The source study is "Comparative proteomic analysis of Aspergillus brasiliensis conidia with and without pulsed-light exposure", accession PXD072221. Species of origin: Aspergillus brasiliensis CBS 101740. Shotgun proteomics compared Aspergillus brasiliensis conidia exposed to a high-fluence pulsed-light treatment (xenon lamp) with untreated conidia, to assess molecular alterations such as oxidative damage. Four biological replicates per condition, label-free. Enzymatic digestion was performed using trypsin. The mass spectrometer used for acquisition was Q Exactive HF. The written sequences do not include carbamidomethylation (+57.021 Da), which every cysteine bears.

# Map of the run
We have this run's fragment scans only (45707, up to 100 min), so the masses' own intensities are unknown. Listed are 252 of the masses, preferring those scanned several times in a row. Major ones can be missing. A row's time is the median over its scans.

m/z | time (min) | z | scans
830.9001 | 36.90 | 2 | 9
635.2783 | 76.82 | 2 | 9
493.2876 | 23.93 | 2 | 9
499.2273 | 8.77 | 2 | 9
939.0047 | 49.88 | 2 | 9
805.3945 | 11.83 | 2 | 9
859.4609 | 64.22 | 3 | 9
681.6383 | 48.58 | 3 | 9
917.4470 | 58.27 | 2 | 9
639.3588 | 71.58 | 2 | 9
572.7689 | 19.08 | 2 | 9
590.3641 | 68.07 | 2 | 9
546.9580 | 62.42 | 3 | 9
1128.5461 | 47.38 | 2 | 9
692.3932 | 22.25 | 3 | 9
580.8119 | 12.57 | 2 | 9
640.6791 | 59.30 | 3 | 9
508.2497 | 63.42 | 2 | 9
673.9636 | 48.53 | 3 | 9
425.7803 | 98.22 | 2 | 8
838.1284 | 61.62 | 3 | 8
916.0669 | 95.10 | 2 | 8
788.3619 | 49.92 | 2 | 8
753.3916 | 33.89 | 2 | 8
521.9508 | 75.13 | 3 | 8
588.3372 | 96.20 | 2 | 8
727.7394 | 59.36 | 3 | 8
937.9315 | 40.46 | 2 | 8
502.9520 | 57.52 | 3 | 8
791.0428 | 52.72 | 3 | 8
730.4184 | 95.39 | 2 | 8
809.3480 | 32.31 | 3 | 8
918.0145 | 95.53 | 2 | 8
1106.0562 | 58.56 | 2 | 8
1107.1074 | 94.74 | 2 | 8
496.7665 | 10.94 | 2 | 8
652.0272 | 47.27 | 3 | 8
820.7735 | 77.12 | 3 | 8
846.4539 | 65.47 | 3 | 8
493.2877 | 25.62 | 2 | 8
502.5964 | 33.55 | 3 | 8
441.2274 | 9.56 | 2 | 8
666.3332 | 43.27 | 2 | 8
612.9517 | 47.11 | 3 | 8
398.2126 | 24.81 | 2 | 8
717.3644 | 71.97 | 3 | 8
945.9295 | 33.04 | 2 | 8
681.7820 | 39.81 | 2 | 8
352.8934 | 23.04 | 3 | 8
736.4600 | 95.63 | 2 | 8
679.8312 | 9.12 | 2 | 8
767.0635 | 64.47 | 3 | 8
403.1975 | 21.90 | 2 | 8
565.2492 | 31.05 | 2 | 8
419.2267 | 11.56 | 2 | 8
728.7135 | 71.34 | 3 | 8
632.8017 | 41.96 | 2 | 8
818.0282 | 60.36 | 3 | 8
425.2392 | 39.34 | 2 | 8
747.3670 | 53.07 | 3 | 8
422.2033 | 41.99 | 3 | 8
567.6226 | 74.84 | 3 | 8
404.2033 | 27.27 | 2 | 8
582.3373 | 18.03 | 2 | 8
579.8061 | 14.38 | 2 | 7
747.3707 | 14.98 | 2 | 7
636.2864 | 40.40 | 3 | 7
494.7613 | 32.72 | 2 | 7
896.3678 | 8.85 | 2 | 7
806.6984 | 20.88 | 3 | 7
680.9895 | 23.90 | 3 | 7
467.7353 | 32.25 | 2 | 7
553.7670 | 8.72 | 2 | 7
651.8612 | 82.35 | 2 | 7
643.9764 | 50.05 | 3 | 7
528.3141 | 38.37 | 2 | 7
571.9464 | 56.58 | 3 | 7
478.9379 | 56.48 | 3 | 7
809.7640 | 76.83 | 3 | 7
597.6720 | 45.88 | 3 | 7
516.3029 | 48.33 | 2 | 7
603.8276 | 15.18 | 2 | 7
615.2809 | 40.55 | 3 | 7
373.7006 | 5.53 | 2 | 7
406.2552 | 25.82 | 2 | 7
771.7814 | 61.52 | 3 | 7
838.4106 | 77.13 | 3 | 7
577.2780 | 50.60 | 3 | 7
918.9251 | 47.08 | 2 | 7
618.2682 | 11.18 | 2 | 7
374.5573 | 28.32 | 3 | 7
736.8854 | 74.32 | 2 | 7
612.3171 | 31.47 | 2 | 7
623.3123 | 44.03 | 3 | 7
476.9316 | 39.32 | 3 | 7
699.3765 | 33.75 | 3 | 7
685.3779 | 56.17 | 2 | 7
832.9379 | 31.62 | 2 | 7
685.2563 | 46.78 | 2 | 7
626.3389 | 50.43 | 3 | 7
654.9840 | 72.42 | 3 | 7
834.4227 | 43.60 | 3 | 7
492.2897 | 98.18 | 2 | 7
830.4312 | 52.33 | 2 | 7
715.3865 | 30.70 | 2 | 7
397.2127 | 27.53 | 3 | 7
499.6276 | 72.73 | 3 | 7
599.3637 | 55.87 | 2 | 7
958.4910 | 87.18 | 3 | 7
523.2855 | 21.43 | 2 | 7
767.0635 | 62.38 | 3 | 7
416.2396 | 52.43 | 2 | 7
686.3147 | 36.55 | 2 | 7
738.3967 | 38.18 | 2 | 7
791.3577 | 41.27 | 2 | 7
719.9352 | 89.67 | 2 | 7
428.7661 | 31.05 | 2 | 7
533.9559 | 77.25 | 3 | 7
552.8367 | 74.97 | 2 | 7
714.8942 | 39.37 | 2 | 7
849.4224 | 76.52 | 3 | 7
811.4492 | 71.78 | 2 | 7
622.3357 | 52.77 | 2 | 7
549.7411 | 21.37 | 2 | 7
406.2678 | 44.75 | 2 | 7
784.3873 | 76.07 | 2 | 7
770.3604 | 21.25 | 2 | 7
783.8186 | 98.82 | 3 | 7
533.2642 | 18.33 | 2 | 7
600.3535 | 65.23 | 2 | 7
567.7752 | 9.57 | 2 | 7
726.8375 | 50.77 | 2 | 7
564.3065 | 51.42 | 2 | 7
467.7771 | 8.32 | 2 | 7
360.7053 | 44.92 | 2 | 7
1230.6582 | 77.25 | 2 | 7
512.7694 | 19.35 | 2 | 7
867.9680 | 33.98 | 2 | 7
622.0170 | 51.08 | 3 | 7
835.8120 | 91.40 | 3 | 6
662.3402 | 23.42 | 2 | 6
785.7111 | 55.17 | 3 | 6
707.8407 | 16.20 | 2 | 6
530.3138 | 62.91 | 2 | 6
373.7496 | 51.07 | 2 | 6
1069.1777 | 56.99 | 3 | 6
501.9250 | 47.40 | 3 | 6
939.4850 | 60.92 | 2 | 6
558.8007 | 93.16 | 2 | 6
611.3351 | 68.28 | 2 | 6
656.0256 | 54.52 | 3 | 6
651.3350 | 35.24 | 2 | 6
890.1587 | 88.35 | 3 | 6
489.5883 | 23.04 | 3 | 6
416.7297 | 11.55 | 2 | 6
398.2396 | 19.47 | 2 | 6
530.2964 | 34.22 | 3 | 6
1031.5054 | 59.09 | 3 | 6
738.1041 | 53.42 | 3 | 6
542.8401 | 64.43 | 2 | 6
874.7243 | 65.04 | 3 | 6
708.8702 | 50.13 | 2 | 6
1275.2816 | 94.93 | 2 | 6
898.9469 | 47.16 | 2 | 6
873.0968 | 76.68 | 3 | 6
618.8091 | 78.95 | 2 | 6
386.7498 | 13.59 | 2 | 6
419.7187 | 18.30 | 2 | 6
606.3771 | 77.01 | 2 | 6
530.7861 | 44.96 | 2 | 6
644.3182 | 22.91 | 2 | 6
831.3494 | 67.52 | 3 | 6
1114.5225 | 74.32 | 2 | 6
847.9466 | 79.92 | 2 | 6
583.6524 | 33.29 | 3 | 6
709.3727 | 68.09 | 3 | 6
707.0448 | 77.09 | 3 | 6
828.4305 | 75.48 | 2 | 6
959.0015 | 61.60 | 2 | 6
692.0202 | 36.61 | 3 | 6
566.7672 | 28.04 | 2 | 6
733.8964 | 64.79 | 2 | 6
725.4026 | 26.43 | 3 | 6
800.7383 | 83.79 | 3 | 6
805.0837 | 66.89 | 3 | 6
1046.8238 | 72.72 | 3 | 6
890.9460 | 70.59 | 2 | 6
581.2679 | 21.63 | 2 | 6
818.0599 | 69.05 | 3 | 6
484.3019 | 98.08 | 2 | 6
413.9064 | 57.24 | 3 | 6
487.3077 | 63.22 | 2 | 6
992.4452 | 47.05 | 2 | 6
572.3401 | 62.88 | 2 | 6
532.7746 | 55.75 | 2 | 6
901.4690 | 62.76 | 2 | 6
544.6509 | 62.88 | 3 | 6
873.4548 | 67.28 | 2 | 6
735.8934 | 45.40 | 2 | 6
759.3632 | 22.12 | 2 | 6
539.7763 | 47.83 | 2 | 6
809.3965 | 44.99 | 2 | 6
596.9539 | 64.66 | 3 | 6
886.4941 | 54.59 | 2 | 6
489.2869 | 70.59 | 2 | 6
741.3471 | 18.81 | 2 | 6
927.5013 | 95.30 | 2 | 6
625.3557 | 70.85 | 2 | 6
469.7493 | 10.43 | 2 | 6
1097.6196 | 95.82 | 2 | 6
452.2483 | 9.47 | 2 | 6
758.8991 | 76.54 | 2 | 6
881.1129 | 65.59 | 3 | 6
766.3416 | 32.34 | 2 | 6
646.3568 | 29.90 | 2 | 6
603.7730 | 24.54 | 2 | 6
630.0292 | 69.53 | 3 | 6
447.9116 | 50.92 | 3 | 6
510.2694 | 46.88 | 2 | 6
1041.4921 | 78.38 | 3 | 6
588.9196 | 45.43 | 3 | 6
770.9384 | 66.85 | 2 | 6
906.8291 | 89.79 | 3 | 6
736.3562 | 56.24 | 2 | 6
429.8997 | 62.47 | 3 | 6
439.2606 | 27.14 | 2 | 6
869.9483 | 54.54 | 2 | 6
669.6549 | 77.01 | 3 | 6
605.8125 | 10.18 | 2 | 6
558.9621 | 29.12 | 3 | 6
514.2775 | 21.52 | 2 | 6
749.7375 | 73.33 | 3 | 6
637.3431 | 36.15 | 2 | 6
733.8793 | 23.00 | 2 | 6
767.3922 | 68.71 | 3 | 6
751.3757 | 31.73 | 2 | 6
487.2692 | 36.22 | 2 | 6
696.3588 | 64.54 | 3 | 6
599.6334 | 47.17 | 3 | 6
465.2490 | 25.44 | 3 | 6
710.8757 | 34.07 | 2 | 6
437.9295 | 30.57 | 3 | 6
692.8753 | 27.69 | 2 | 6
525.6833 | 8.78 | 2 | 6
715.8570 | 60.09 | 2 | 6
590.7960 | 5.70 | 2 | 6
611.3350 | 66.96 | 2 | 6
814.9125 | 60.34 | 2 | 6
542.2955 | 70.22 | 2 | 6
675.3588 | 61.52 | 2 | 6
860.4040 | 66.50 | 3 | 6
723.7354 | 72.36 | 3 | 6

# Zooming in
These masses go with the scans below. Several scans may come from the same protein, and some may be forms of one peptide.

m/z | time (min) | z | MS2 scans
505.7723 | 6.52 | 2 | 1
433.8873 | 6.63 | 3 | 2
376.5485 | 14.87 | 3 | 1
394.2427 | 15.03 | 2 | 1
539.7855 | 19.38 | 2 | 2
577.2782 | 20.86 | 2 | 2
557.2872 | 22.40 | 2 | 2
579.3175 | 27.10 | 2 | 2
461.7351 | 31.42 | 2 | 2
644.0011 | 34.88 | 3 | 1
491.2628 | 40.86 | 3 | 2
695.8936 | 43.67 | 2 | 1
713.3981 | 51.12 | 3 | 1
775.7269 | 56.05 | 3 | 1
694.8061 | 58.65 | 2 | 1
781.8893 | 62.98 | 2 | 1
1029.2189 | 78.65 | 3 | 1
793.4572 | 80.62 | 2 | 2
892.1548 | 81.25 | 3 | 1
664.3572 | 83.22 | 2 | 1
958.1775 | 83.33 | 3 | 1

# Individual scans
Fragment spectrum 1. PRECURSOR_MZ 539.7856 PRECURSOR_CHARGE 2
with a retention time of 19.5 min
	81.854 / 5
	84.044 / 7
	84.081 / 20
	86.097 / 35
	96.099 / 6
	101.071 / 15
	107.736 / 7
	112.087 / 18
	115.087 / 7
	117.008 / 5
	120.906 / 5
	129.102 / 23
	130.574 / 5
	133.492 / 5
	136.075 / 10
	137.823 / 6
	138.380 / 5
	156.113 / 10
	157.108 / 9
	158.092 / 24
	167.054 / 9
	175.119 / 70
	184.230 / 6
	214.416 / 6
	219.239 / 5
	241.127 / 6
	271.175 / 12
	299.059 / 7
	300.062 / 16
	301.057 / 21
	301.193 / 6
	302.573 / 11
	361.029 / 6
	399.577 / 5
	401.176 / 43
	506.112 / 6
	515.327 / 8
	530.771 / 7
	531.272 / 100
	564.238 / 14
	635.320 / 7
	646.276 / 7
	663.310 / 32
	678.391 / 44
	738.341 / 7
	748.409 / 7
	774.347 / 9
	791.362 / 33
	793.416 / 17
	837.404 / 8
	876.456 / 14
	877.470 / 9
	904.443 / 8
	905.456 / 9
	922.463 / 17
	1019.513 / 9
ID: REDYVQLR
ID confidence: confident
Assignments:
	81.854 / 5 = ?
	84.044 / 7 = immonium E-H2O
	84.081 / 20 = ?
	86.097 / 35 = immonium L/I
	96.099 / 6 = ?
	101.071 / 15 = immonium Q
	107.736 / 7 = ?
	112.087 / 18 = immonium R-NH3
	115.087 / 7 = ?
	117.008 / 5 = ?
	120.906 / 5 = ?
	129.102 / 23 = ?
	130.574 / 5 = ?
	133.492 / 5 = ?
	136.075 / 10 = immonium Y
	137.823 / 6 = ?
	138.380 / 5 = ?
	156.113 / 10 = ?
	157.108 / 9 = y1-H2O
	158.092 / 24 = y1-NH3
	167.054 / 9 = ?
	175.119 / 70 = y1
	184.230 / 6 = ?
	214.416 / 6 = ?
	219.239 / 5 = ?
	241.127 / 6 = ?
	271.175 / 12 = y2-NH3
	299.059 / 7 = ?
	300.062 / 16 = ?
	301.057 / 21 = ?
	301.193 / 6 = ?
	302.573 / 11 = ?
	361.029 / 6 = ?
	399.577 / 5 = ?
	401.176 / 43 = b3
	506.112 / 6 = ?
	515.327 / 8 = y4
	530.771 / 7 = precursor-H2O++
	531.272 / 100 = precursor-NH3++
	564.238 / 14 = b4
	635.320 / 7 = ?
	646.276 / 7 = b5-NH3
	663.310 / 32 = b5
	678.391 / 44 = y5
	738.341 / 7 = ?
	748.409 / 7 = ?
	774.347 / 9 = b6-NH3
	791.362 / 33 = b6
	793.416 / 17 = y6
	837.404 / 8 = ?
	876.456 / 14 = a7
	877.470 / 9 = ?
	904.443 / 8 = b7
	905.456 / 9 = ?
	922.463 / 17 = y7
	1019.513 / 9 = ?

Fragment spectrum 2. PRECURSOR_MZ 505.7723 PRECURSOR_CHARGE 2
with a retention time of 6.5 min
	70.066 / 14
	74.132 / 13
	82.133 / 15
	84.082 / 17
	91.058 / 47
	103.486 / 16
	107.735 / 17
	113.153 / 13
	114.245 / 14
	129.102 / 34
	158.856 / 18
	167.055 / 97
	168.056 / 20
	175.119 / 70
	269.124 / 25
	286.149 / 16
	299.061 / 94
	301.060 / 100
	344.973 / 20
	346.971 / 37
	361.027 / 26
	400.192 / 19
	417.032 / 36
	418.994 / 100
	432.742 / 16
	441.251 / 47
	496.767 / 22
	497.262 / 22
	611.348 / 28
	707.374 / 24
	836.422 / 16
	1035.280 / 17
ID: ERNPPIER
ID confidence: probable
Assignments:
	70.066 / 14 = immonium P
	74.132 / 13 = ?
	82.133 / 15 = ?
	84.082 / 17 = ?
	91.058 / 47 = ?
	103.486 / 16 = ?
	107.735 / 17 = ?
	113.153 / 13 = ?
	114.245 / 14 = ?
	129.102 / 34 = ?
	158.856 / 18 = ?
	167.055 / 97 = ?
	168.056 / 20 = ?
	175.119 / 70 = y1
	269.124 / 25 = b2-NH3
	286.149 / 16 = b2
	299.061 / 94 = ?
	301.060 / 100 = ?
	344.973 / 20 = ?
	346.971 / 37 = ?
	361.027 / 26 = ?
	400.192 / 19 = b3
	417.032 / 36 = ?
	418.994 / 100 = ?
	432.742 / 16 = ?
	441.251 / 47 = y7++
	496.767 / 22 = precursor-H2O++
	497.262 / 22 = precursor-NH3++
	611.348 / 28 = y5
	707.374 / 24 = b6
	836.422 / 16 = b7
	1035.280 / 17 = ?

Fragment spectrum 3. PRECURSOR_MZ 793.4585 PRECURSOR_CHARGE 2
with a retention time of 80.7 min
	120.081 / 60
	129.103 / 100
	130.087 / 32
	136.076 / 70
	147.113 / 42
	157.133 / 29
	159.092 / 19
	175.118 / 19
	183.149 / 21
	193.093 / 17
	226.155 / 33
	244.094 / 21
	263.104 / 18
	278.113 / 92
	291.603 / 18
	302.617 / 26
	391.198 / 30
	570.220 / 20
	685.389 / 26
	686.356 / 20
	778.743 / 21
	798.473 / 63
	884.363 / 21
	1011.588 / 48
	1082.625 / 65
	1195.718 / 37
ID: YNIIANVIAPIAASR
ID confidence: confident
Assignments:
	120.081 / 60 = ?
	129.103 / 100 = ?
	130.087 / 32 = ?
	136.076 / 70 = immonium Y
	147.113 / 42 = ?
	157.133 / 29 = ?
	159.092 / 19 = ?
	175.118 / 19 = y1
	183.149 / 21 = ?
	193.093 / 17 = ?
	226.155 / 33 = ?
	244.094 / 21 = ?
	263.104 / 18 = ?
	278.113 / 92 = b2
	291.603 / 18 = ?
	302.617 / 26 = ?
	391.198 / 30 = b3
	570.220 / 20 = ?
	685.389 / 26 = y7
	686.356 / 20 = ?
	778.743 / 21 = ?
	798.473 / 63 = y8
	884.363 / 21 = ?
	1011.588 / 48 = y10
	1082.625 / 65 = y11
	1195.718 / 37 = y12

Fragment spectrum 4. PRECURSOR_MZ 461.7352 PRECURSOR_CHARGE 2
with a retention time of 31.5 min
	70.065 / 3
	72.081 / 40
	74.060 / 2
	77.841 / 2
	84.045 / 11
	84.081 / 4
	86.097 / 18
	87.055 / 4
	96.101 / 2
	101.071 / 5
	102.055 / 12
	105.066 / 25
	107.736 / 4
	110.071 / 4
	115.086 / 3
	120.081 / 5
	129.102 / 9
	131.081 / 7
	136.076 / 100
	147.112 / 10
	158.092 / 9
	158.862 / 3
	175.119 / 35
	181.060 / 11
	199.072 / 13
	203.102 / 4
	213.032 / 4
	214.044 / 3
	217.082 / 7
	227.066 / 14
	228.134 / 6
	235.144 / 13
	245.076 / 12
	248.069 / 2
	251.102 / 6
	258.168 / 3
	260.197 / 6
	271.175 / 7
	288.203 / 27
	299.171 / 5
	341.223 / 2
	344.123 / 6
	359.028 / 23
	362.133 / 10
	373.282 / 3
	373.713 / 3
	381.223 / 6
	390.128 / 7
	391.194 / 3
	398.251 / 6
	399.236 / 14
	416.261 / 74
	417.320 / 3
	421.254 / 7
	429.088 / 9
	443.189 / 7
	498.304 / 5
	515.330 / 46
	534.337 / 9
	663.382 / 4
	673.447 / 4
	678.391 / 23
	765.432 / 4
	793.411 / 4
Relative to scan 1, this peptide measures about 156.10 Da lighter. Recurring here: that scan's y1, y4, y5 and y6. Shifted by that mass: that scan's b3 to 245.076 (b2 here).
ID: EDYVQLR
ID confidence: confident
Assignments:
	70.065 / 3 = ?
	72.081 / 40 = immonium V
	74.060 / 2 = ?
	77.841 / 2 = ?
	84.045 / 11 = immonium E-H2O
	84.081 / 4 = ?
	86.097 / 18 = immonium L/I
	87.055 / 4 = ?
	96.101 / 2 = ?
	101.071 / 5 = immonium Q
	102.055 / 12 = a1
	105.066 / 25 = ?
	107.736 / 4 = ?
	110.071 / 4 = ?
	115.086 / 3 = ?
	120.081 / 5 = ?
	129.102 / 9 = ?
	131.081 / 7 = ?
	136.076 / 100 = immonium Y
	147.112 / 10 = ?
	158.092 / 9 = y1-NH3
	158.862 / 3 = ?
	175.119 / 35 = y1
	181.060 / 11 = ?
	199.072 / 13 = ?
	203.102 / 4 = ?
	213.032 / 4 = ?
	214.044 / 3 = ?
	217.082 / 7 = a2
	227.066 / 14 = b2-H2O
	228.134 / 6 = int. VQ
	235.144 / 13 = ?
	245.076 / 12 = b2
	248.069 / 2 = ?
	251.102 / 6 = ?
	258.168 / 3 = y4++
	260.197 / 6 = ?
	271.175 / 7 = y2-NH3
	288.203 / 27 = y2
	299.171 / 5 = ?
	341.223 / 2 = ?
	344.123 / 6 = ?
	359.028 / 23 = ?
	362.133 / 10 = ?
	373.282 / 3 = ?
	373.713 / 3 = ?
	381.223 / 6 = ?
	390.128 / 7 = b3-H2O
	391.194 / 3 = int. YVQ
	398.251 / 6 = y3-H2O
	399.236 / 14 = y3-NH3
	416.261 / 74 = y3
	417.320 / 3 = ?
	421.254 / 7 = ?
	429.088 / 9 = ?
	443.189 / 7 = ?
	498.304 / 5 = y4-NH3
	515.330 / 46 = y4
	534.337 / 9 = ?
	663.382 / 4 = ?
	673.447 / 4 = ?
	678.391 / 23 = y5
	765.432 / 4 = ?
	793.411 / 4 = y6

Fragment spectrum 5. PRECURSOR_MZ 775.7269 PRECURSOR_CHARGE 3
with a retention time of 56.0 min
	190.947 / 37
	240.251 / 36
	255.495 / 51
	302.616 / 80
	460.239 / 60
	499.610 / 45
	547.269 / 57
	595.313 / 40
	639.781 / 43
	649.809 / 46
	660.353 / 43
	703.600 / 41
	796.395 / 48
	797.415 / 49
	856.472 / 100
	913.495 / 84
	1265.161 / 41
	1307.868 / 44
ID: ALHVNGGFEEGADLGPVISPESK isolated at M+2
ID confidence: probable
Assignments:
	190.947 / 37 = ?
	240.251 / 36 = ?
	255.495 / 51 = ?
	302.616 / 80 = ?
	460.239 / 60 = y4
	499.610 / 45 = ?
	547.269 / 57 = y5
	595.313 / 40 = ?
	639.781 / 43 = ?
	649.809 / 46 = ?
	660.353 / 43 = y6
	703.600 / 41 = ?
	796.395 / 48 = ?
	797.415 / 49 = ?
	856.472 / 100 = y8
	913.495 / 84 = y9
	1265.161 / 41 = ?
	1307.868 / 44 = ?

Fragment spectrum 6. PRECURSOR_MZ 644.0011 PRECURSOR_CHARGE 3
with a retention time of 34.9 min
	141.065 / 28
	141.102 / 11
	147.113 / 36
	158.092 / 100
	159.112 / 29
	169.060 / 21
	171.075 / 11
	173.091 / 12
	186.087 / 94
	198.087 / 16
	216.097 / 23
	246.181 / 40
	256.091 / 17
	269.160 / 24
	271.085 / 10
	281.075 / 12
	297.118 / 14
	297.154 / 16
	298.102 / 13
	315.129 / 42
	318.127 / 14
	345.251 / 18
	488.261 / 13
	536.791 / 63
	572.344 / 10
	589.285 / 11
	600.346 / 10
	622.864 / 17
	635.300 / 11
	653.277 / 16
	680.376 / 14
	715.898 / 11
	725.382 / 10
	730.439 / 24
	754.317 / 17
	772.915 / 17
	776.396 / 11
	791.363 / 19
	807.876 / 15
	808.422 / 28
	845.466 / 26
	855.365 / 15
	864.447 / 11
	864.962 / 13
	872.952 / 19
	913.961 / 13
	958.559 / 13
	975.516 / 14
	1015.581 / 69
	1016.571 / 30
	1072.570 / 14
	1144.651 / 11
ID: NAEANADTKGLDTGNLVVK
ID confidence: confident
Assignments:
	141.065 / 28 = ?
	141.102 / 11 = ?
	147.113 / 36 = y1
	158.092 / 100 = a2
	159.112 / 29 = ?
	169.060 / 21 = b2-NH3
	171.075 / 11 = ?
	173.091 / 12 = ?
	186.087 / 94 = b2
	198.087 / 16 = ?
	216.097 / 23 = ?
	246.181 / 40 = y2
	256.091 / 17 = ?
	269.160 / 24 = ?
	271.085 / 10 = ?
	281.075 / 12 = ?
	297.118 / 14 = b3-H2O
	297.154 / 16 = ?
	298.102 / 13 = b3-NH3
	315.129 / 42 = b3
	318.127 / 14 = ?
	345.251 / 18 = y3
	488.261 / 13 = ?
	536.791 / 63 = ?
	572.344 / 10 = y11++
	589.285 / 11 = ?
	600.346 / 10 = ?
	622.864 / 17 = y12++
	635.300 / 11 = ?
	653.277 / 16 = ?
	680.376 / 14 = y13++
	715.898 / 11 = y14++
	725.382 / 10 = ?
	730.439 / 24 = y7
	754.317 / 17 = ?
	772.915 / 17 = y15++
	776.396 / 11 = ?
	791.363 / 19 = ?
	807.876 / 15 = ?
	808.422 / 28 = y16++
	845.466 / 26 = y8
	855.365 / 15 = ?
	864.447 / 11 = y17-NH3++
	864.962 / 13 = ?
	872.952 / 19 = y17++
	913.961 / 13 = ?
	958.559 / 13 = y9
	975.516 / 14 = ?
	1015.581 / 69 = y10
	1016.571 / 30 = ?
	1072.570 / 14 = ?
	1144.651 / 11 = ?

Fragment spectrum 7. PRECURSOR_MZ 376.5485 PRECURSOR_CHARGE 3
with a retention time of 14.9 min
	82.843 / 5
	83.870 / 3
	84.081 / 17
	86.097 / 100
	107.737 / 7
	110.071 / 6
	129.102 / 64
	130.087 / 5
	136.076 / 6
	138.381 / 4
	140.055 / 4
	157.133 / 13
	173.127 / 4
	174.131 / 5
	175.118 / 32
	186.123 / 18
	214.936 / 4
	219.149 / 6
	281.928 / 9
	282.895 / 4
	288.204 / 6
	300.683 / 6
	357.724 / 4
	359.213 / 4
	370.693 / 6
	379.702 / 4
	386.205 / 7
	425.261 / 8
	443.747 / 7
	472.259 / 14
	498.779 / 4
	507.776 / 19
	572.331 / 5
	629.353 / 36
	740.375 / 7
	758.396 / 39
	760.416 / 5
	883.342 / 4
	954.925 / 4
ID: IAGKEGFHLR
ID confidence: confident
Assignments:
	82.843 / 5 = ?
	83.870 / 3 = ?
	84.081 / 17 = immonium K-NH3
	86.097 / 100 = immonium L/I
	107.737 / 7 = ?
	110.071 / 6 = immonium H
	129.102 / 64 = ?
	130.087 / 5 = ?
	136.076 / 6 = ?
	138.381 / 4 = ?
	140.055 / 4 = ?
	157.133 / 13 = a2
	173.127 / 4 = ?
	174.131 / 5 = ?
	175.118 / 32 = y1
	186.123 / 18 = int. GK
	214.936 / 4 = ?
	219.149 / 6 = ?
	281.928 / 9 = ?
	282.895 / 4 = ?
	288.204 / 6 = y2
	300.683 / 6 = ?
	357.724 / 4 = ?
	359.213 / 4 = ?
	370.693 / 6 = y6-H2O++
	379.702 / 4 = y6++
	386.205 / 7 = int. AGKE
	425.261 / 8 = y3
	443.747 / 7 = y7++
	472.259 / 14 = y8++
	498.779 / 4 = y9-H2O++
	507.776 / 19 = y9++
	572.331 / 5 = y4
	629.353 / 36 = y5
	740.375 / 7 = y6-H2O
	758.396 / 39 = y6
	760.416 / 5 = ?
	883.342 / 4 = ?
	954.925 / 4 = ?

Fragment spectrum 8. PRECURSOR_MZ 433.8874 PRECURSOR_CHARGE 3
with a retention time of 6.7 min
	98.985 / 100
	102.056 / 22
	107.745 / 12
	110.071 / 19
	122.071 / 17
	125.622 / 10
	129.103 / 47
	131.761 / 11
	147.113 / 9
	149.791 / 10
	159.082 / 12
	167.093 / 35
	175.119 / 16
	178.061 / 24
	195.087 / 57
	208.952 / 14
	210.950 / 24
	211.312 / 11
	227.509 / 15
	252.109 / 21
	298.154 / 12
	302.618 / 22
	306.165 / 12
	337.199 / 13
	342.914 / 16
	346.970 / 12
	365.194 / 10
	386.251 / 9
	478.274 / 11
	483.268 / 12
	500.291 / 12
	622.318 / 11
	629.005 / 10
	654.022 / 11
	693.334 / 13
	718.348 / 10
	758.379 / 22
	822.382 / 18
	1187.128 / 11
ID: GHGLIEENM[Oxidation]KR
ID confidence: confident
Assignments:
	98.985 / 100 = ?
	102.056 / 22 = immonium E
	107.745 / 12 = ?
	110.071 / 19 = immonium H
	122.071 / 17 = ?
	125.622 / 10 = ?
	129.103 / 47 = ?
	131.761 / 11 = ?
	147.113 / 9 = ?
	149.791 / 10 = ?
	159.082 / 12 = ?
	167.093 / 35 = a2
	175.119 / 16 = y1
	178.061 / 24 = ?
	195.087 / 57 = b2
	208.952 / 14 = ?
	210.950 / 24 = ?
	211.312 / 11 = ?
	227.509 / 15 = ?
	252.109 / 21 = b3
	298.154 / 12 = ?
	302.618 / 22 = ?
	306.165 / 12 = ?
	337.199 / 13 = a4
	342.914 / 16 = ?
	346.970 / 12 = ?
	365.194 / 10 = b4
	386.251 / 9 = y3-CH4SO
	478.274 / 11 = b5
	483.268 / 12 = ?
	500.291 / 12 = y4-CH4SO
	622.318 / 11 = ?
	629.005 / 10 = ?
	654.022 / 11 = ?
	693.334 / 13 = y5
	718.348 / 10 = b7-H2O
	758.379 / 22 = y6-CH4SO
	822.382 / 18 = y6
	1187.128 / 11 = ?

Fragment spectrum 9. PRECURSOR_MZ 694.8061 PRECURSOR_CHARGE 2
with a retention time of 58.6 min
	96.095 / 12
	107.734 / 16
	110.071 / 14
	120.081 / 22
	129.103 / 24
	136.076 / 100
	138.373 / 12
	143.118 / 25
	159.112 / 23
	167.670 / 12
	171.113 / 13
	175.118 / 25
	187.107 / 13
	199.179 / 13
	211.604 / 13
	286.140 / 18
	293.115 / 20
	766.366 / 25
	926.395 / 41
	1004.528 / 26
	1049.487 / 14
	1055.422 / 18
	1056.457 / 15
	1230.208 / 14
ID: GLYECGSGWFGR
ID confidence: probable
Assignments:
	96.095 / 12 = ?
	107.734 / 16 = ?
	110.071 / 14 = ?
	120.081 / 22 = immonium F
	129.103 / 24 = ?
	136.076 / 100 = immonium Y
	138.373 / 12 = ?
	143.118 / 25 = a2
	159.112 / 23 = ?
	167.670 / 12 = ?
	171.113 / 13 = b2
	175.118 / 25 = y1
	187.107 / 13 = ?
	199.179 / 13 = ?
	211.604 / 13 = ?
	286.140 / 18 = ?
	293.115 / 20 = int. YE
	766.366 / 25 = y7
	926.395 / 41 = y8
	1004.528 / 26 = ?
	1049.487 / 14 = ?
	1055.422 / 18 = y9
	1056.457 / 15 = ?
	1230.208 / 14 = ?

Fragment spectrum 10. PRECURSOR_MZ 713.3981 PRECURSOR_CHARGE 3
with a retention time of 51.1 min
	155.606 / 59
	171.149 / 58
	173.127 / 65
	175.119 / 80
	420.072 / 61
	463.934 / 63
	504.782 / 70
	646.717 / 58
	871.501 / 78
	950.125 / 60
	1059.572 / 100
ID: RLVELLM[Oxidation]HASTSVQTPALR
ID confidence: possible
Assignments:
	155.606 / 59 = ?
	171.149 / 58 = ?
	173.127 / 65 = ?
	175.119 / 80 = y1
	420.072 / 61 = ?
	463.934 / 63 = ?
	504.782 / 70 = b8++
	646.717 / 58 = ?
	871.501 / 78 = b7
	950.125 / 60 = ?
	1059.572 / 100 = y10

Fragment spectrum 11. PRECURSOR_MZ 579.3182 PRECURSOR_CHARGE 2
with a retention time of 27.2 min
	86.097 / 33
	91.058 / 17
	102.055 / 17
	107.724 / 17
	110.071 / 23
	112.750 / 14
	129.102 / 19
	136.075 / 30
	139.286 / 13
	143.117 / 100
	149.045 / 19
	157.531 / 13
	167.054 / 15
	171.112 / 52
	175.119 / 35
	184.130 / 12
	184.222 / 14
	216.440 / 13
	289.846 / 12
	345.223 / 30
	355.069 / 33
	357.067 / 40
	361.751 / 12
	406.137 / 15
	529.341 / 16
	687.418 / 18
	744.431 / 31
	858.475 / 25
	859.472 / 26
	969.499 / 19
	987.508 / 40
ID: AVENGGTAIGIR
ID confidence: confident
Assignments:
	86.097 / 33 = immonium L/I
	91.058 / 17 = ?
	102.055 / 17 = immonium E
	107.724 / 17 = ?
	110.071 / 23 = ?
	112.750 / 14 = ?
	129.102 / 19 = ?
	136.075 / 30 = ?
	139.286 / 13 = ?
	143.117 / 100 = a2
	149.045 / 19 = ?
	157.531 / 13 = ?
	167.054 / 15 = ?
	171.112 / 52 = b2
	175.119 / 35 = y1
	184.130 / 12 = ?
	184.222 / 14 = ?
	216.440 / 13 = ?
	289.846 / 12 = ?
	345.223 / 30 = y3
	355.069 / 33 = ?
	357.067 / 40 = ?
	361.751 / 12 = ?
	406.137 / 15 = ?
	529.341 / 16 = y5
	687.418 / 18 = y7
	744.431 / 31 = y8
	858.475 / 25 = y9
	859.472 / 26 = y9 13C
	969.499 / 19 = y10-H2O
	987.508 / 40 = y10

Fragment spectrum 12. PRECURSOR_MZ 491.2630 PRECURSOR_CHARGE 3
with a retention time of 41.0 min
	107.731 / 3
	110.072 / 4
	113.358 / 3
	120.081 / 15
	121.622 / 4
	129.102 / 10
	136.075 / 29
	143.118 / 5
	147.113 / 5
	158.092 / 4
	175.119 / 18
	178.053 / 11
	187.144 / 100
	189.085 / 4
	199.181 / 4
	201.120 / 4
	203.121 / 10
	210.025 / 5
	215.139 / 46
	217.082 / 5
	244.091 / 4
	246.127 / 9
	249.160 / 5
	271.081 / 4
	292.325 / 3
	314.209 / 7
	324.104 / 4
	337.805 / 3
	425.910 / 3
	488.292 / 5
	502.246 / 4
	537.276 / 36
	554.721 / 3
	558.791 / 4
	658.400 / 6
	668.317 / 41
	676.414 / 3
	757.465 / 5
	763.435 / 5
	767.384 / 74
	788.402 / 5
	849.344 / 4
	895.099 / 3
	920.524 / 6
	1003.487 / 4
ID: AANVIHVVDFGMAK
ID confidence: probable
Assignments:
	107.731 / 3 = ?
	110.072 / 4 = immonium H
	113.358 / 3 = ?
	120.081 / 15 = immonium F
	121.622 / 4 = ?
	129.102 / 10 = y1-H2O
	136.075 / 29 = ?
	143.118 / 5 = ?
	147.113 / 5 = y1
	158.092 / 4 = ?
	175.119 / 18 = ?
	178.053 / 11 = ?
	187.144 / 100 = ?
	189.085 / 4 = ?
	199.181 / 4 = ?
	201.120 / 4 = y2-NH3
	203.121 / 10 = ?
	210.025 / 5 = ?
	215.139 / 46 = ?
	217.082 / 5 = ?
	244.091 / 4 = ?
	246.127 / 9 = ?
	249.160 / 5 = ?
	271.081 / 4 = ?
	292.325 / 3 = ?
	314.209 / 7 = ?
	324.104 / 4 = ?
	337.805 / 3 = ?
	425.910 / 3 = ?
	488.292 / 5 = ?
	502.246 / 4 = y9++
	537.276 / 36 = ?
	554.721 / 3 = ?
	558.791 / 4 = y10++
	658.400 / 6 = ?
	668.317 / 41 = y6
	676.414 / 3 = ?
	757.465 / 5 = ?
	763.435 / 5 = ?
	767.384 / 74 = y7
	788.402 / 5 = ?
	849.344 / 4 = ?
	895.099 / 3 = ?
	920.524 / 6 = ?
	1003.487 / 4 = y9

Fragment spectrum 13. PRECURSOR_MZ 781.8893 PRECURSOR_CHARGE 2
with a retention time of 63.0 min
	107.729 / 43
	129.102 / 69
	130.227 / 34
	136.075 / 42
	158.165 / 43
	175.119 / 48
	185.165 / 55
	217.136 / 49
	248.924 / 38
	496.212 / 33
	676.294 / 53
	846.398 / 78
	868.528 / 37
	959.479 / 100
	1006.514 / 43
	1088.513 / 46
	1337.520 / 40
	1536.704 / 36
ID: IVDFEIAVENEER
ID confidence: probable
Assignments:
	107.729 / 43 = ?
	129.102 / 69 = ?
	130.227 / 34 = ?
	136.075 / 42 = ?
	158.165 / 43 = ?
	175.119 / 48 = y1
	185.165 / 55 = a2
	217.136 / 49 = ?
	248.924 / 38 = ?
	496.212 / 33 = ?
	676.294 / 53 = y5
	846.398 / 78 = y7
	868.528 / 37 = ?
	959.479 / 100 = y8
	1006.514 / 43 = ?
	1088.513 / 46 = y9
	1337.520 / 40 = ?
	1536.704 / 36 = ?

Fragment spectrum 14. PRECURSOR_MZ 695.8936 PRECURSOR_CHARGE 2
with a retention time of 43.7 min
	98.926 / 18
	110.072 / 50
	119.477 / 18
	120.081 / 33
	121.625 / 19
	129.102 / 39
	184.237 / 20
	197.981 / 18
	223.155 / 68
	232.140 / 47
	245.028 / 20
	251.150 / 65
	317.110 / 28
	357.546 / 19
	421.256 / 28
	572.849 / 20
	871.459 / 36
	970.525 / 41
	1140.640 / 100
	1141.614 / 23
ID: HIGIVSAGLVPDGR
ID confidence: probable
Assignments:
	98.926 / 18 = ?
	110.072 / 50 = immonium H
	119.477 / 18 = ?
	120.081 / 33 = ?
	121.625 / 19 = ?
	129.102 / 39 = ?
	184.237 / 20 = ?
	197.981 / 18 = ?
	223.155 / 68 = a2
	232.140 / 47 = y2
	245.028 / 20 = ?
	251.150 / 65 = b2
	317.110 / 28 = ?
	357.546 / 19 = ?
	421.256 / 28 = b4
	572.849 / 20 = ?
	871.459 / 36 = y9
	970.525 / 41 = y10
	1140.640 / 100 = y12
	1141.614 / 23 = ?

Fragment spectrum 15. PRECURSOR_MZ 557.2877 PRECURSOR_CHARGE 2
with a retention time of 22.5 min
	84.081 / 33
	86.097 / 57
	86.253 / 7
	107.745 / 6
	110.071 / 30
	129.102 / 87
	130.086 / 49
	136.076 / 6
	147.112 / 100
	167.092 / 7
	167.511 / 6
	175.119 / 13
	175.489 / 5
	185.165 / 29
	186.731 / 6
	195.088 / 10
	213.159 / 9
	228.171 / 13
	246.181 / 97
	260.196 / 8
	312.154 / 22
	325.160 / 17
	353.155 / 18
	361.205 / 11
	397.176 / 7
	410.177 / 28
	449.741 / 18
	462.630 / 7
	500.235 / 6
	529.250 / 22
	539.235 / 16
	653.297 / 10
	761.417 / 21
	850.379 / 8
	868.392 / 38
ID: TGGHGFPVDVK
ID confidence: confident
Assignments:
	84.081 / 33 = immonium K-NH3
	86.097 / 57 = ?
	86.253 / 7 = ?
	107.745 / 6 = ?
	110.071 / 30 = immonium H
	129.102 / 87 = y1-H2O
	130.086 / 49 = y1-NH3
	136.076 / 6 = ?
	147.112 / 100 = y1
	167.092 / 7 = int. GH-CO
	167.511 / 6 = ?
	175.119 / 13 = ?
	175.489 / 5 = ?
	185.165 / 29 = ?
	186.731 / 6 = ?
	195.088 / 10 = int. GH
	213.159 / 9 = ?
	228.171 / 13 = y2-H2O
	246.181 / 97 = y2
	260.196 / 8 = ?
	312.154 / 22 = int. PVD
	325.160 / 17 = a4
	353.155 / 18 = b4
	361.205 / 11 = y3
	397.176 / 7 = ?
	410.177 / 28 = b5
	449.741 / 18 = y8++
	462.630 / 7 = ?
	500.235 / 6 = ?
	529.250 / 22 = ?
	539.235 / 16 = b6-H2O
	653.297 / 10 = ?
	761.417 / 21 = y7
	850.379 / 8 = b9-H2O
	868.392 / 38 = b9

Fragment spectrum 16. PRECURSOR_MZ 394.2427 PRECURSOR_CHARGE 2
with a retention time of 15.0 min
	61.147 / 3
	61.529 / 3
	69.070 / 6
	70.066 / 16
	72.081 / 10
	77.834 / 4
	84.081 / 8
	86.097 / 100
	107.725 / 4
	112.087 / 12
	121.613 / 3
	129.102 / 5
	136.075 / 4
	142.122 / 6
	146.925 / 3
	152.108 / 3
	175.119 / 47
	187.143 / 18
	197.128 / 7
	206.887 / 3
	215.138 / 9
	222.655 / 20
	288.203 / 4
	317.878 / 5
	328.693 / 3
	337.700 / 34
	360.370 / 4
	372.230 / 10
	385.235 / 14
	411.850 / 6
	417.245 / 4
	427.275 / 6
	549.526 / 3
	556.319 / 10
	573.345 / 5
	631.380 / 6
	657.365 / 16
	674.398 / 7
ID: KTAAQLR
ID confidence: unlikely
Assignments:
	61.147 / 3 = ?
	61.529 / 3 = ?
	69.070 / 6 = ?
	70.066 / 16 = ?
	72.081 / 10 = ?
	77.834 / 4 = ?
	84.081 / 8 = immonium K-NH3
	86.097 / 100 = immonium L/I
	107.725 / 4 = ?
	112.087 / 12 = immonium R-NH3
	121.613 / 3 = ?
	129.102 / 5 = ?
	136.075 / 4 = ?
	142.122 / 6 = ?
	146.925 / 3 = ?
	152.108 / 3 = ?
	175.119 / 47 = y1
	187.143 / 18 = ?
	197.128 / 7 = ?
	206.887 / 3 = ?
	215.138 / 9 = ?
	222.655 / 20 = ?
	288.203 / 4 = y2
	317.878 / 5 = ?
	328.693 / 3 = ?
	337.700 / 34 = ?
	360.370 / 4 = ?
	372.230 / 10 = b4
	385.235 / 14 = precursor-H2O++
	411.850 / 6 = ?
	417.245 / 4 = ?
	427.275 / 6 = ?
	549.526 / 3 = ?
	556.319 / 10 = ?
	573.345 / 5 = ?
	631.380 / 6 = ?
	657.365 / 16 = ?
	674.398 / 7 = ?

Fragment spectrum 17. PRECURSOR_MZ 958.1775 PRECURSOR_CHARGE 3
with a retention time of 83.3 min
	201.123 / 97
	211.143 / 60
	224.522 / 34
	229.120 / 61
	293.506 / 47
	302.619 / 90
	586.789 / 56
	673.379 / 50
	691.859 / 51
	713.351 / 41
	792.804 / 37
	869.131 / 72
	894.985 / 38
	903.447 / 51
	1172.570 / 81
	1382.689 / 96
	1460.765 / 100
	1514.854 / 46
ID: DIEAGQVGVNVPIPVPLPM[Oxidation]FSFTGNKK isolated at M+2
ID confidence: possible
Assignments:
	201.123 / 97 = a2
	211.143 / 60 = int. PI
	224.522 / 34 = ?
	229.120 / 61 = b2
	293.506 / 47 = ?
	302.619 / 90 = ?
	586.789 / 56 = y10++
	673.379 / 50 = ?
	691.859 / 51 = y12++
	713.351 / 41 = b7
	792.804 / 37 = ?
	869.131 / 72 = ?
	894.985 / 38 = y16++
	903.447 / 51 = ?
	1172.570 / 81 = y10
	1382.689 / 96 = y12
	1460.765 / 100 = ?
	1514.854 / 46 = ?

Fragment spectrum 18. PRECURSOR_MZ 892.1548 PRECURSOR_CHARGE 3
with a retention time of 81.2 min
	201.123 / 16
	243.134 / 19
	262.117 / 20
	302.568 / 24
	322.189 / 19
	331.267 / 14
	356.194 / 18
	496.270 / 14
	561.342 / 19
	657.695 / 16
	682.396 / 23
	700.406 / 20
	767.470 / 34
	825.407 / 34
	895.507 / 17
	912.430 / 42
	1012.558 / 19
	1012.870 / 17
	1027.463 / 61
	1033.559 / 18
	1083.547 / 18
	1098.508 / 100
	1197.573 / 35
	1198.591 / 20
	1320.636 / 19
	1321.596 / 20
ID: LGNAIGKLPGLSIELVADSSTTDVFR isolated at M+1
ID confidence: probable
Assignments:
	201.123 / 16 = int. LS
	243.134 / 19 = int. IE
	262.117 / 20 = ?
	302.568 / 24 = ?
	322.189 / 19 = y2
	331.267 / 14 = ?
	356.194 / 18 = b4
	496.270 / 14 = ?
	561.342 / 19 = b12++
	657.695 / 16 = ?
	682.396 / 23 = b14++
	700.406 / 20 = ?
	767.470 / 34 = b8
	825.407 / 34 = y7
	895.507 / 17 = ?
	912.430 / 42 = y8
	1012.558 / 19 = ?
	1012.870 / 17 = ?
	1027.463 / 61 = y9
	1033.559 / 18 = ?
	1083.547 / 18 = ?
	1098.508 / 100 = y10
	1197.573 / 35 = y11
	1198.591 / 20 = ?
	1320.636 / 19 = ?
	1321.596 / 20 = ?

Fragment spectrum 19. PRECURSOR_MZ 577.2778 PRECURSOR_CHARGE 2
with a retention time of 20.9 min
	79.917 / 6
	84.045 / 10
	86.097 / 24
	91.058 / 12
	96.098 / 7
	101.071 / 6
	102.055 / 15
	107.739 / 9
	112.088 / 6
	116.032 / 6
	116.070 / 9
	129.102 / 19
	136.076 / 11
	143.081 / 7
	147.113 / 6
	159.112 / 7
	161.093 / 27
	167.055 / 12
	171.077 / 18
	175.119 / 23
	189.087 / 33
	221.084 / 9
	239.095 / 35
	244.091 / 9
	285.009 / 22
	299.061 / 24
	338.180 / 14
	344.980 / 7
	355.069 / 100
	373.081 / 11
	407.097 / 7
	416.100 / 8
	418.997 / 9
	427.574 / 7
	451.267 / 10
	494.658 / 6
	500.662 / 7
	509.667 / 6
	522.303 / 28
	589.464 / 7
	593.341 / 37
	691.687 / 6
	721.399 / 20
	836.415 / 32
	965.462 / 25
ID: TSEDQAALYR
ID confidence: confident
Assignments:
	79.917 / 6 = ?
	84.045 / 10 = immonium E-H2O
	86.097 / 24 = immonium L/I
	91.058 / 12 = ?
	96.098 / 7 = ?
	101.071 / 6 = immonium Q
	102.055 / 15 = immonium E
	107.739 / 9 = ?
	112.088 / 6 = immonium R-NH3
	116.032 / 6 = ?
	116.070 / 9 = ?
	129.102 / 19 = ?
	136.076 / 11 = immonium Y
	143.081 / 7 = int. AA
	147.113 / 6 = ?
	159.112 / 7 = ?
	161.093 / 27 = a2
	167.055 / 12 = ?
	171.077 / 18 = b2-H2O
	175.119 / 23 = y1
	189.087 / 33 = b2
	221.084 / 9 = ?
	239.095 / 35 = ?
	244.091 / 9 = int. DQ
	285.009 / 22 = ?
	299.061 / 24 = ?
	338.180 / 14 = y2
	344.980 / 7 = ?
	355.069 / 100 = ?
	373.081 / 11 = ?
	407.097 / 7 = ?
	416.100 / 8 = ?
	418.997 / 9 = ?
	427.574 / 7 = ?
	451.267 / 10 = y3
	494.658 / 6 = ?
	500.662 / 7 = ?
	509.667 / 6 = ?
	522.303 / 28 = y4
	589.464 / 7 = ?
	593.341 / 37 = y5
	691.687 / 6 = ?
	721.399 / 20 = y6
	836.415 / 32 = y7
	965.462 / 25 = y8

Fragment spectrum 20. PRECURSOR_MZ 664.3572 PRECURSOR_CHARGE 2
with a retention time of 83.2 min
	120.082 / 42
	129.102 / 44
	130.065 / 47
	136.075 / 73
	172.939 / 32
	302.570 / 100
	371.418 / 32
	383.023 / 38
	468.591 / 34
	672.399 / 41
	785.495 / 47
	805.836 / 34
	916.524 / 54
ID: DPGAAMILAELAR
ID confidence: probable
Assignments:
	120.082 / 42 = ?
	129.102 / 44 = ?
	130.065 / 47 = ?
	136.075 / 73 = ?
	172.939 / 32 = ?
	302.570 / 100 = ?
	371.418 / 32 = ?
	383.023 / 38 = ?
	468.591 / 34 = ?
	672.399 / 41 = y6
	785.495 / 47 = y7
	805.836 / 34 = ?
	916.524 / 54 = y8

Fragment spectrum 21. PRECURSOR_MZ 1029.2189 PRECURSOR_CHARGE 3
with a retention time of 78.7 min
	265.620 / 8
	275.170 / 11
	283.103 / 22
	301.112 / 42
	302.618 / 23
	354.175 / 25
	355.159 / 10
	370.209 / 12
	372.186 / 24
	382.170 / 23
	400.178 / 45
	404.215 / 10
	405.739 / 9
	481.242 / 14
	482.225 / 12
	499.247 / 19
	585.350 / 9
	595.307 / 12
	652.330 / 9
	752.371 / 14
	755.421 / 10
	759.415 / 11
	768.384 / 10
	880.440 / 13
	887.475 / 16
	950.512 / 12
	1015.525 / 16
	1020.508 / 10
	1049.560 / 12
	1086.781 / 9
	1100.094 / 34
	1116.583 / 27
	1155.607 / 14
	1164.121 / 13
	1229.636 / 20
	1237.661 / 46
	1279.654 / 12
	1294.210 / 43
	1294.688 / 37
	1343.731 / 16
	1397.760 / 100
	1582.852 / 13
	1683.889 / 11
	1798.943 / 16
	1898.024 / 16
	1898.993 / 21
ID: EGNVVLFQTTVVDTGKPAITGAGAELLEGAK
ID confidence: confident
Assignments:
	265.620 / 8 = ?
	275.170 / 11 = y3
	283.103 / 22 = b3-H2O
	301.112 / 42 = b3
	302.618 / 23 = ?
	354.175 / 25 = ?
	355.159 / 10 = ?
	370.209 / 12 = int. GNVV
	372.186 / 24 = a4
	382.170 / 23 = b4-H2O
	400.178 / 45 = b4
	404.215 / 10 = y4
	405.739 / 9 = ?
	481.242 / 14 = b5-H2O
	482.225 / 12 = b5-NH3
	499.247 / 19 = b5
	585.350 / 9 = ?
	595.307 / 12 = b6-NH3
	652.330 / 9 = ?
	752.371 / 14 = ?
	755.421 / 10 = ?
	759.415 / 11 = b7
	768.384 / 10 = ?
	880.440 / 13 = ?
	887.475 / 16 = b8
	950.512 / 12 = ?
	1015.525 / 16 = y11
	1020.508 / 10 = ?
	1049.560 / 12 = y22++
	1086.781 / 9 = ?
	1100.094 / 34 = b22++
	1116.583 / 27 = y12
	1155.607 / 14 = b24-NH3++
	1164.121 / 13 = b24++
	1229.636 / 20 = ?
	1237.661 / 46 = y25++
	1279.654 / 12 = ?
	1294.210 / 43 = y26++
	1294.688 / 37 = ?
	1343.731 / 16 = y27++
	1397.760 / 100 = y15
	1582.852 / 13 = y17
	1683.889 / 11 = ?
	1798.943 / 16 = y19
	1898.024 / 16 = y20
	1898.993 / 21 = ?

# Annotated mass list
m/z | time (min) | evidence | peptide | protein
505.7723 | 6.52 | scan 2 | ERNPPIER | Importin subunit alpha (A0A1L9U5E8)
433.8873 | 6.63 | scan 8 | GHGLIEENM[Oxidation]KR | Uncharacterized protein (A0A1L9U6M8)
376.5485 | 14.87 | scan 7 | IAGKEGFHLR | Uncharacterized protein (A0A1L9U6M8)
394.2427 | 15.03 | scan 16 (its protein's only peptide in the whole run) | KTAAQLR (only a guess) | Zn(2)-C6 fungal-type domain-containing protein (A0A1L9URB6), if the peptide is right (rests on one peptide)
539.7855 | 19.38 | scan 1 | REDYVQLR | Uncharacterized protein (A0A1L9U6M8)
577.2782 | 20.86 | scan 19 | TSEDQAALYR | Peroxisomal hydratase-dehydrogenase-epimerase (A0A1L9UYQ0)
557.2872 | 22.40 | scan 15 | TGGHGFPVDVK | Peroxisomal hydratase-dehydrogenase-epimerase (A0A1L9UYQ0)
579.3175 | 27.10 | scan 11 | AVENGGTAIGIR | Proteasome subunit alpha type (A0A1L9UGN8)
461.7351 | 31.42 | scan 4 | EDYVQLR | Uncharacterized protein (A0A1L9U6M8)
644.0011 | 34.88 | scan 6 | NAEANADTKGLDTGNLVVK | Large ribosomal subunit protein uL22 (A0A1L9URT7)
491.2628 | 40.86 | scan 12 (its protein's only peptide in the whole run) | AANVIHVVDFGMAK | non-specific serine/threonine protein kinase (A0A1L9UGD3) (rests on one peptide)
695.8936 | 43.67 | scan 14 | HIGIVSAGLVPDGR | Proteasome subunit alpha type (A0A1L9UGN8)
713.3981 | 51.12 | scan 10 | RLVELLM[Oxidation]HASTSVQTPALR (uncertain) | Importin subunit alpha (A0A1L9U5E8), if the peptide is right
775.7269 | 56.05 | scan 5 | ALHVNGGFEEGADLGPVISPESK isolated at M+2 | methylmalonate-semialdehyde dehydrogenase (CoA acylating) (A0A1L9USJ9)
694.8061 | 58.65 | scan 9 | GLYECGSGWFGR | Peroxisomal hydratase-dehydrogenase-epimerase (A0A1L9UYQ0)
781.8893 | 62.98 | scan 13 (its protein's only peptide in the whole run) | IVDFEIAVENEER | GOLD domain-containing protein (A0A1L9UCM1) (rests on one peptide)
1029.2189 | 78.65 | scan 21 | EGNVVLFQTTVVDTGKPAITGAGAELLEGAK | Peroxisomal hydratase-dehydrogenase-epimerase (A0A1L9UYQ0)
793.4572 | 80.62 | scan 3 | YNIIANVIAPIAASR | Peroxisomal hydratase-dehydrogenase-epimerase (A0A1L9UYQ0)
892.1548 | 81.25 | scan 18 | LGNAIGKLPGLSIELVADSSTTDVFR isolated at M+1 | Nucleolar protein 58 (A0A1L9UW21)
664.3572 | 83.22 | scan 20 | DPGAAMILAELAR | methylmalonate-semialdehyde dehydrogenase (CoA acylating) (A0A1L9USJ9)
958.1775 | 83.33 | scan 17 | DIEAGQVGVNVPIPVPLPM[Oxidation]FSFTGNKK isolated at M+2 (uncertain) | methylmalonate-semialdehyde dehydrogenase (CoA acylating) (A0A1L9USJ9), if the peptide is right

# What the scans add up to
- Scans 1, 4, 7 and 8: 4 peptides of Uncharacterized protein (ASPBRDRAFT_186543, A0A1L9U6M8). These scans cover residues 79-88, 178-185 and 202-212 of its 223 residues.
- Scans 3, 9, 15, 19 and 21: 5 peptides of Peroxisomal hydratase-dehydrogenase-epimerase (ASPBRDRAFT_36029, A0A1L9UYQ0). These scans cover residues 184-198, 530-541, 547-557, 790-799 and 868-898 of its 901 residues.
- Scans 5 and 20: 2 peptides of methylmalonate-semialdehyde dehydrogenase (CoA acylating) (ASPBRDRAFT_39874, A0A1L9USJ9). These scans cover residues 278-290 and 406-428 of its 600 residues. Scan 17 may belong here too.
- Scans 11 and 14: 2 peptides of Proteasome subunit alpha type (ASPBRDRAFT_56558, A0A1L9UGN8). These scans cover residues 30-41 and 73-86 of its 299 residues.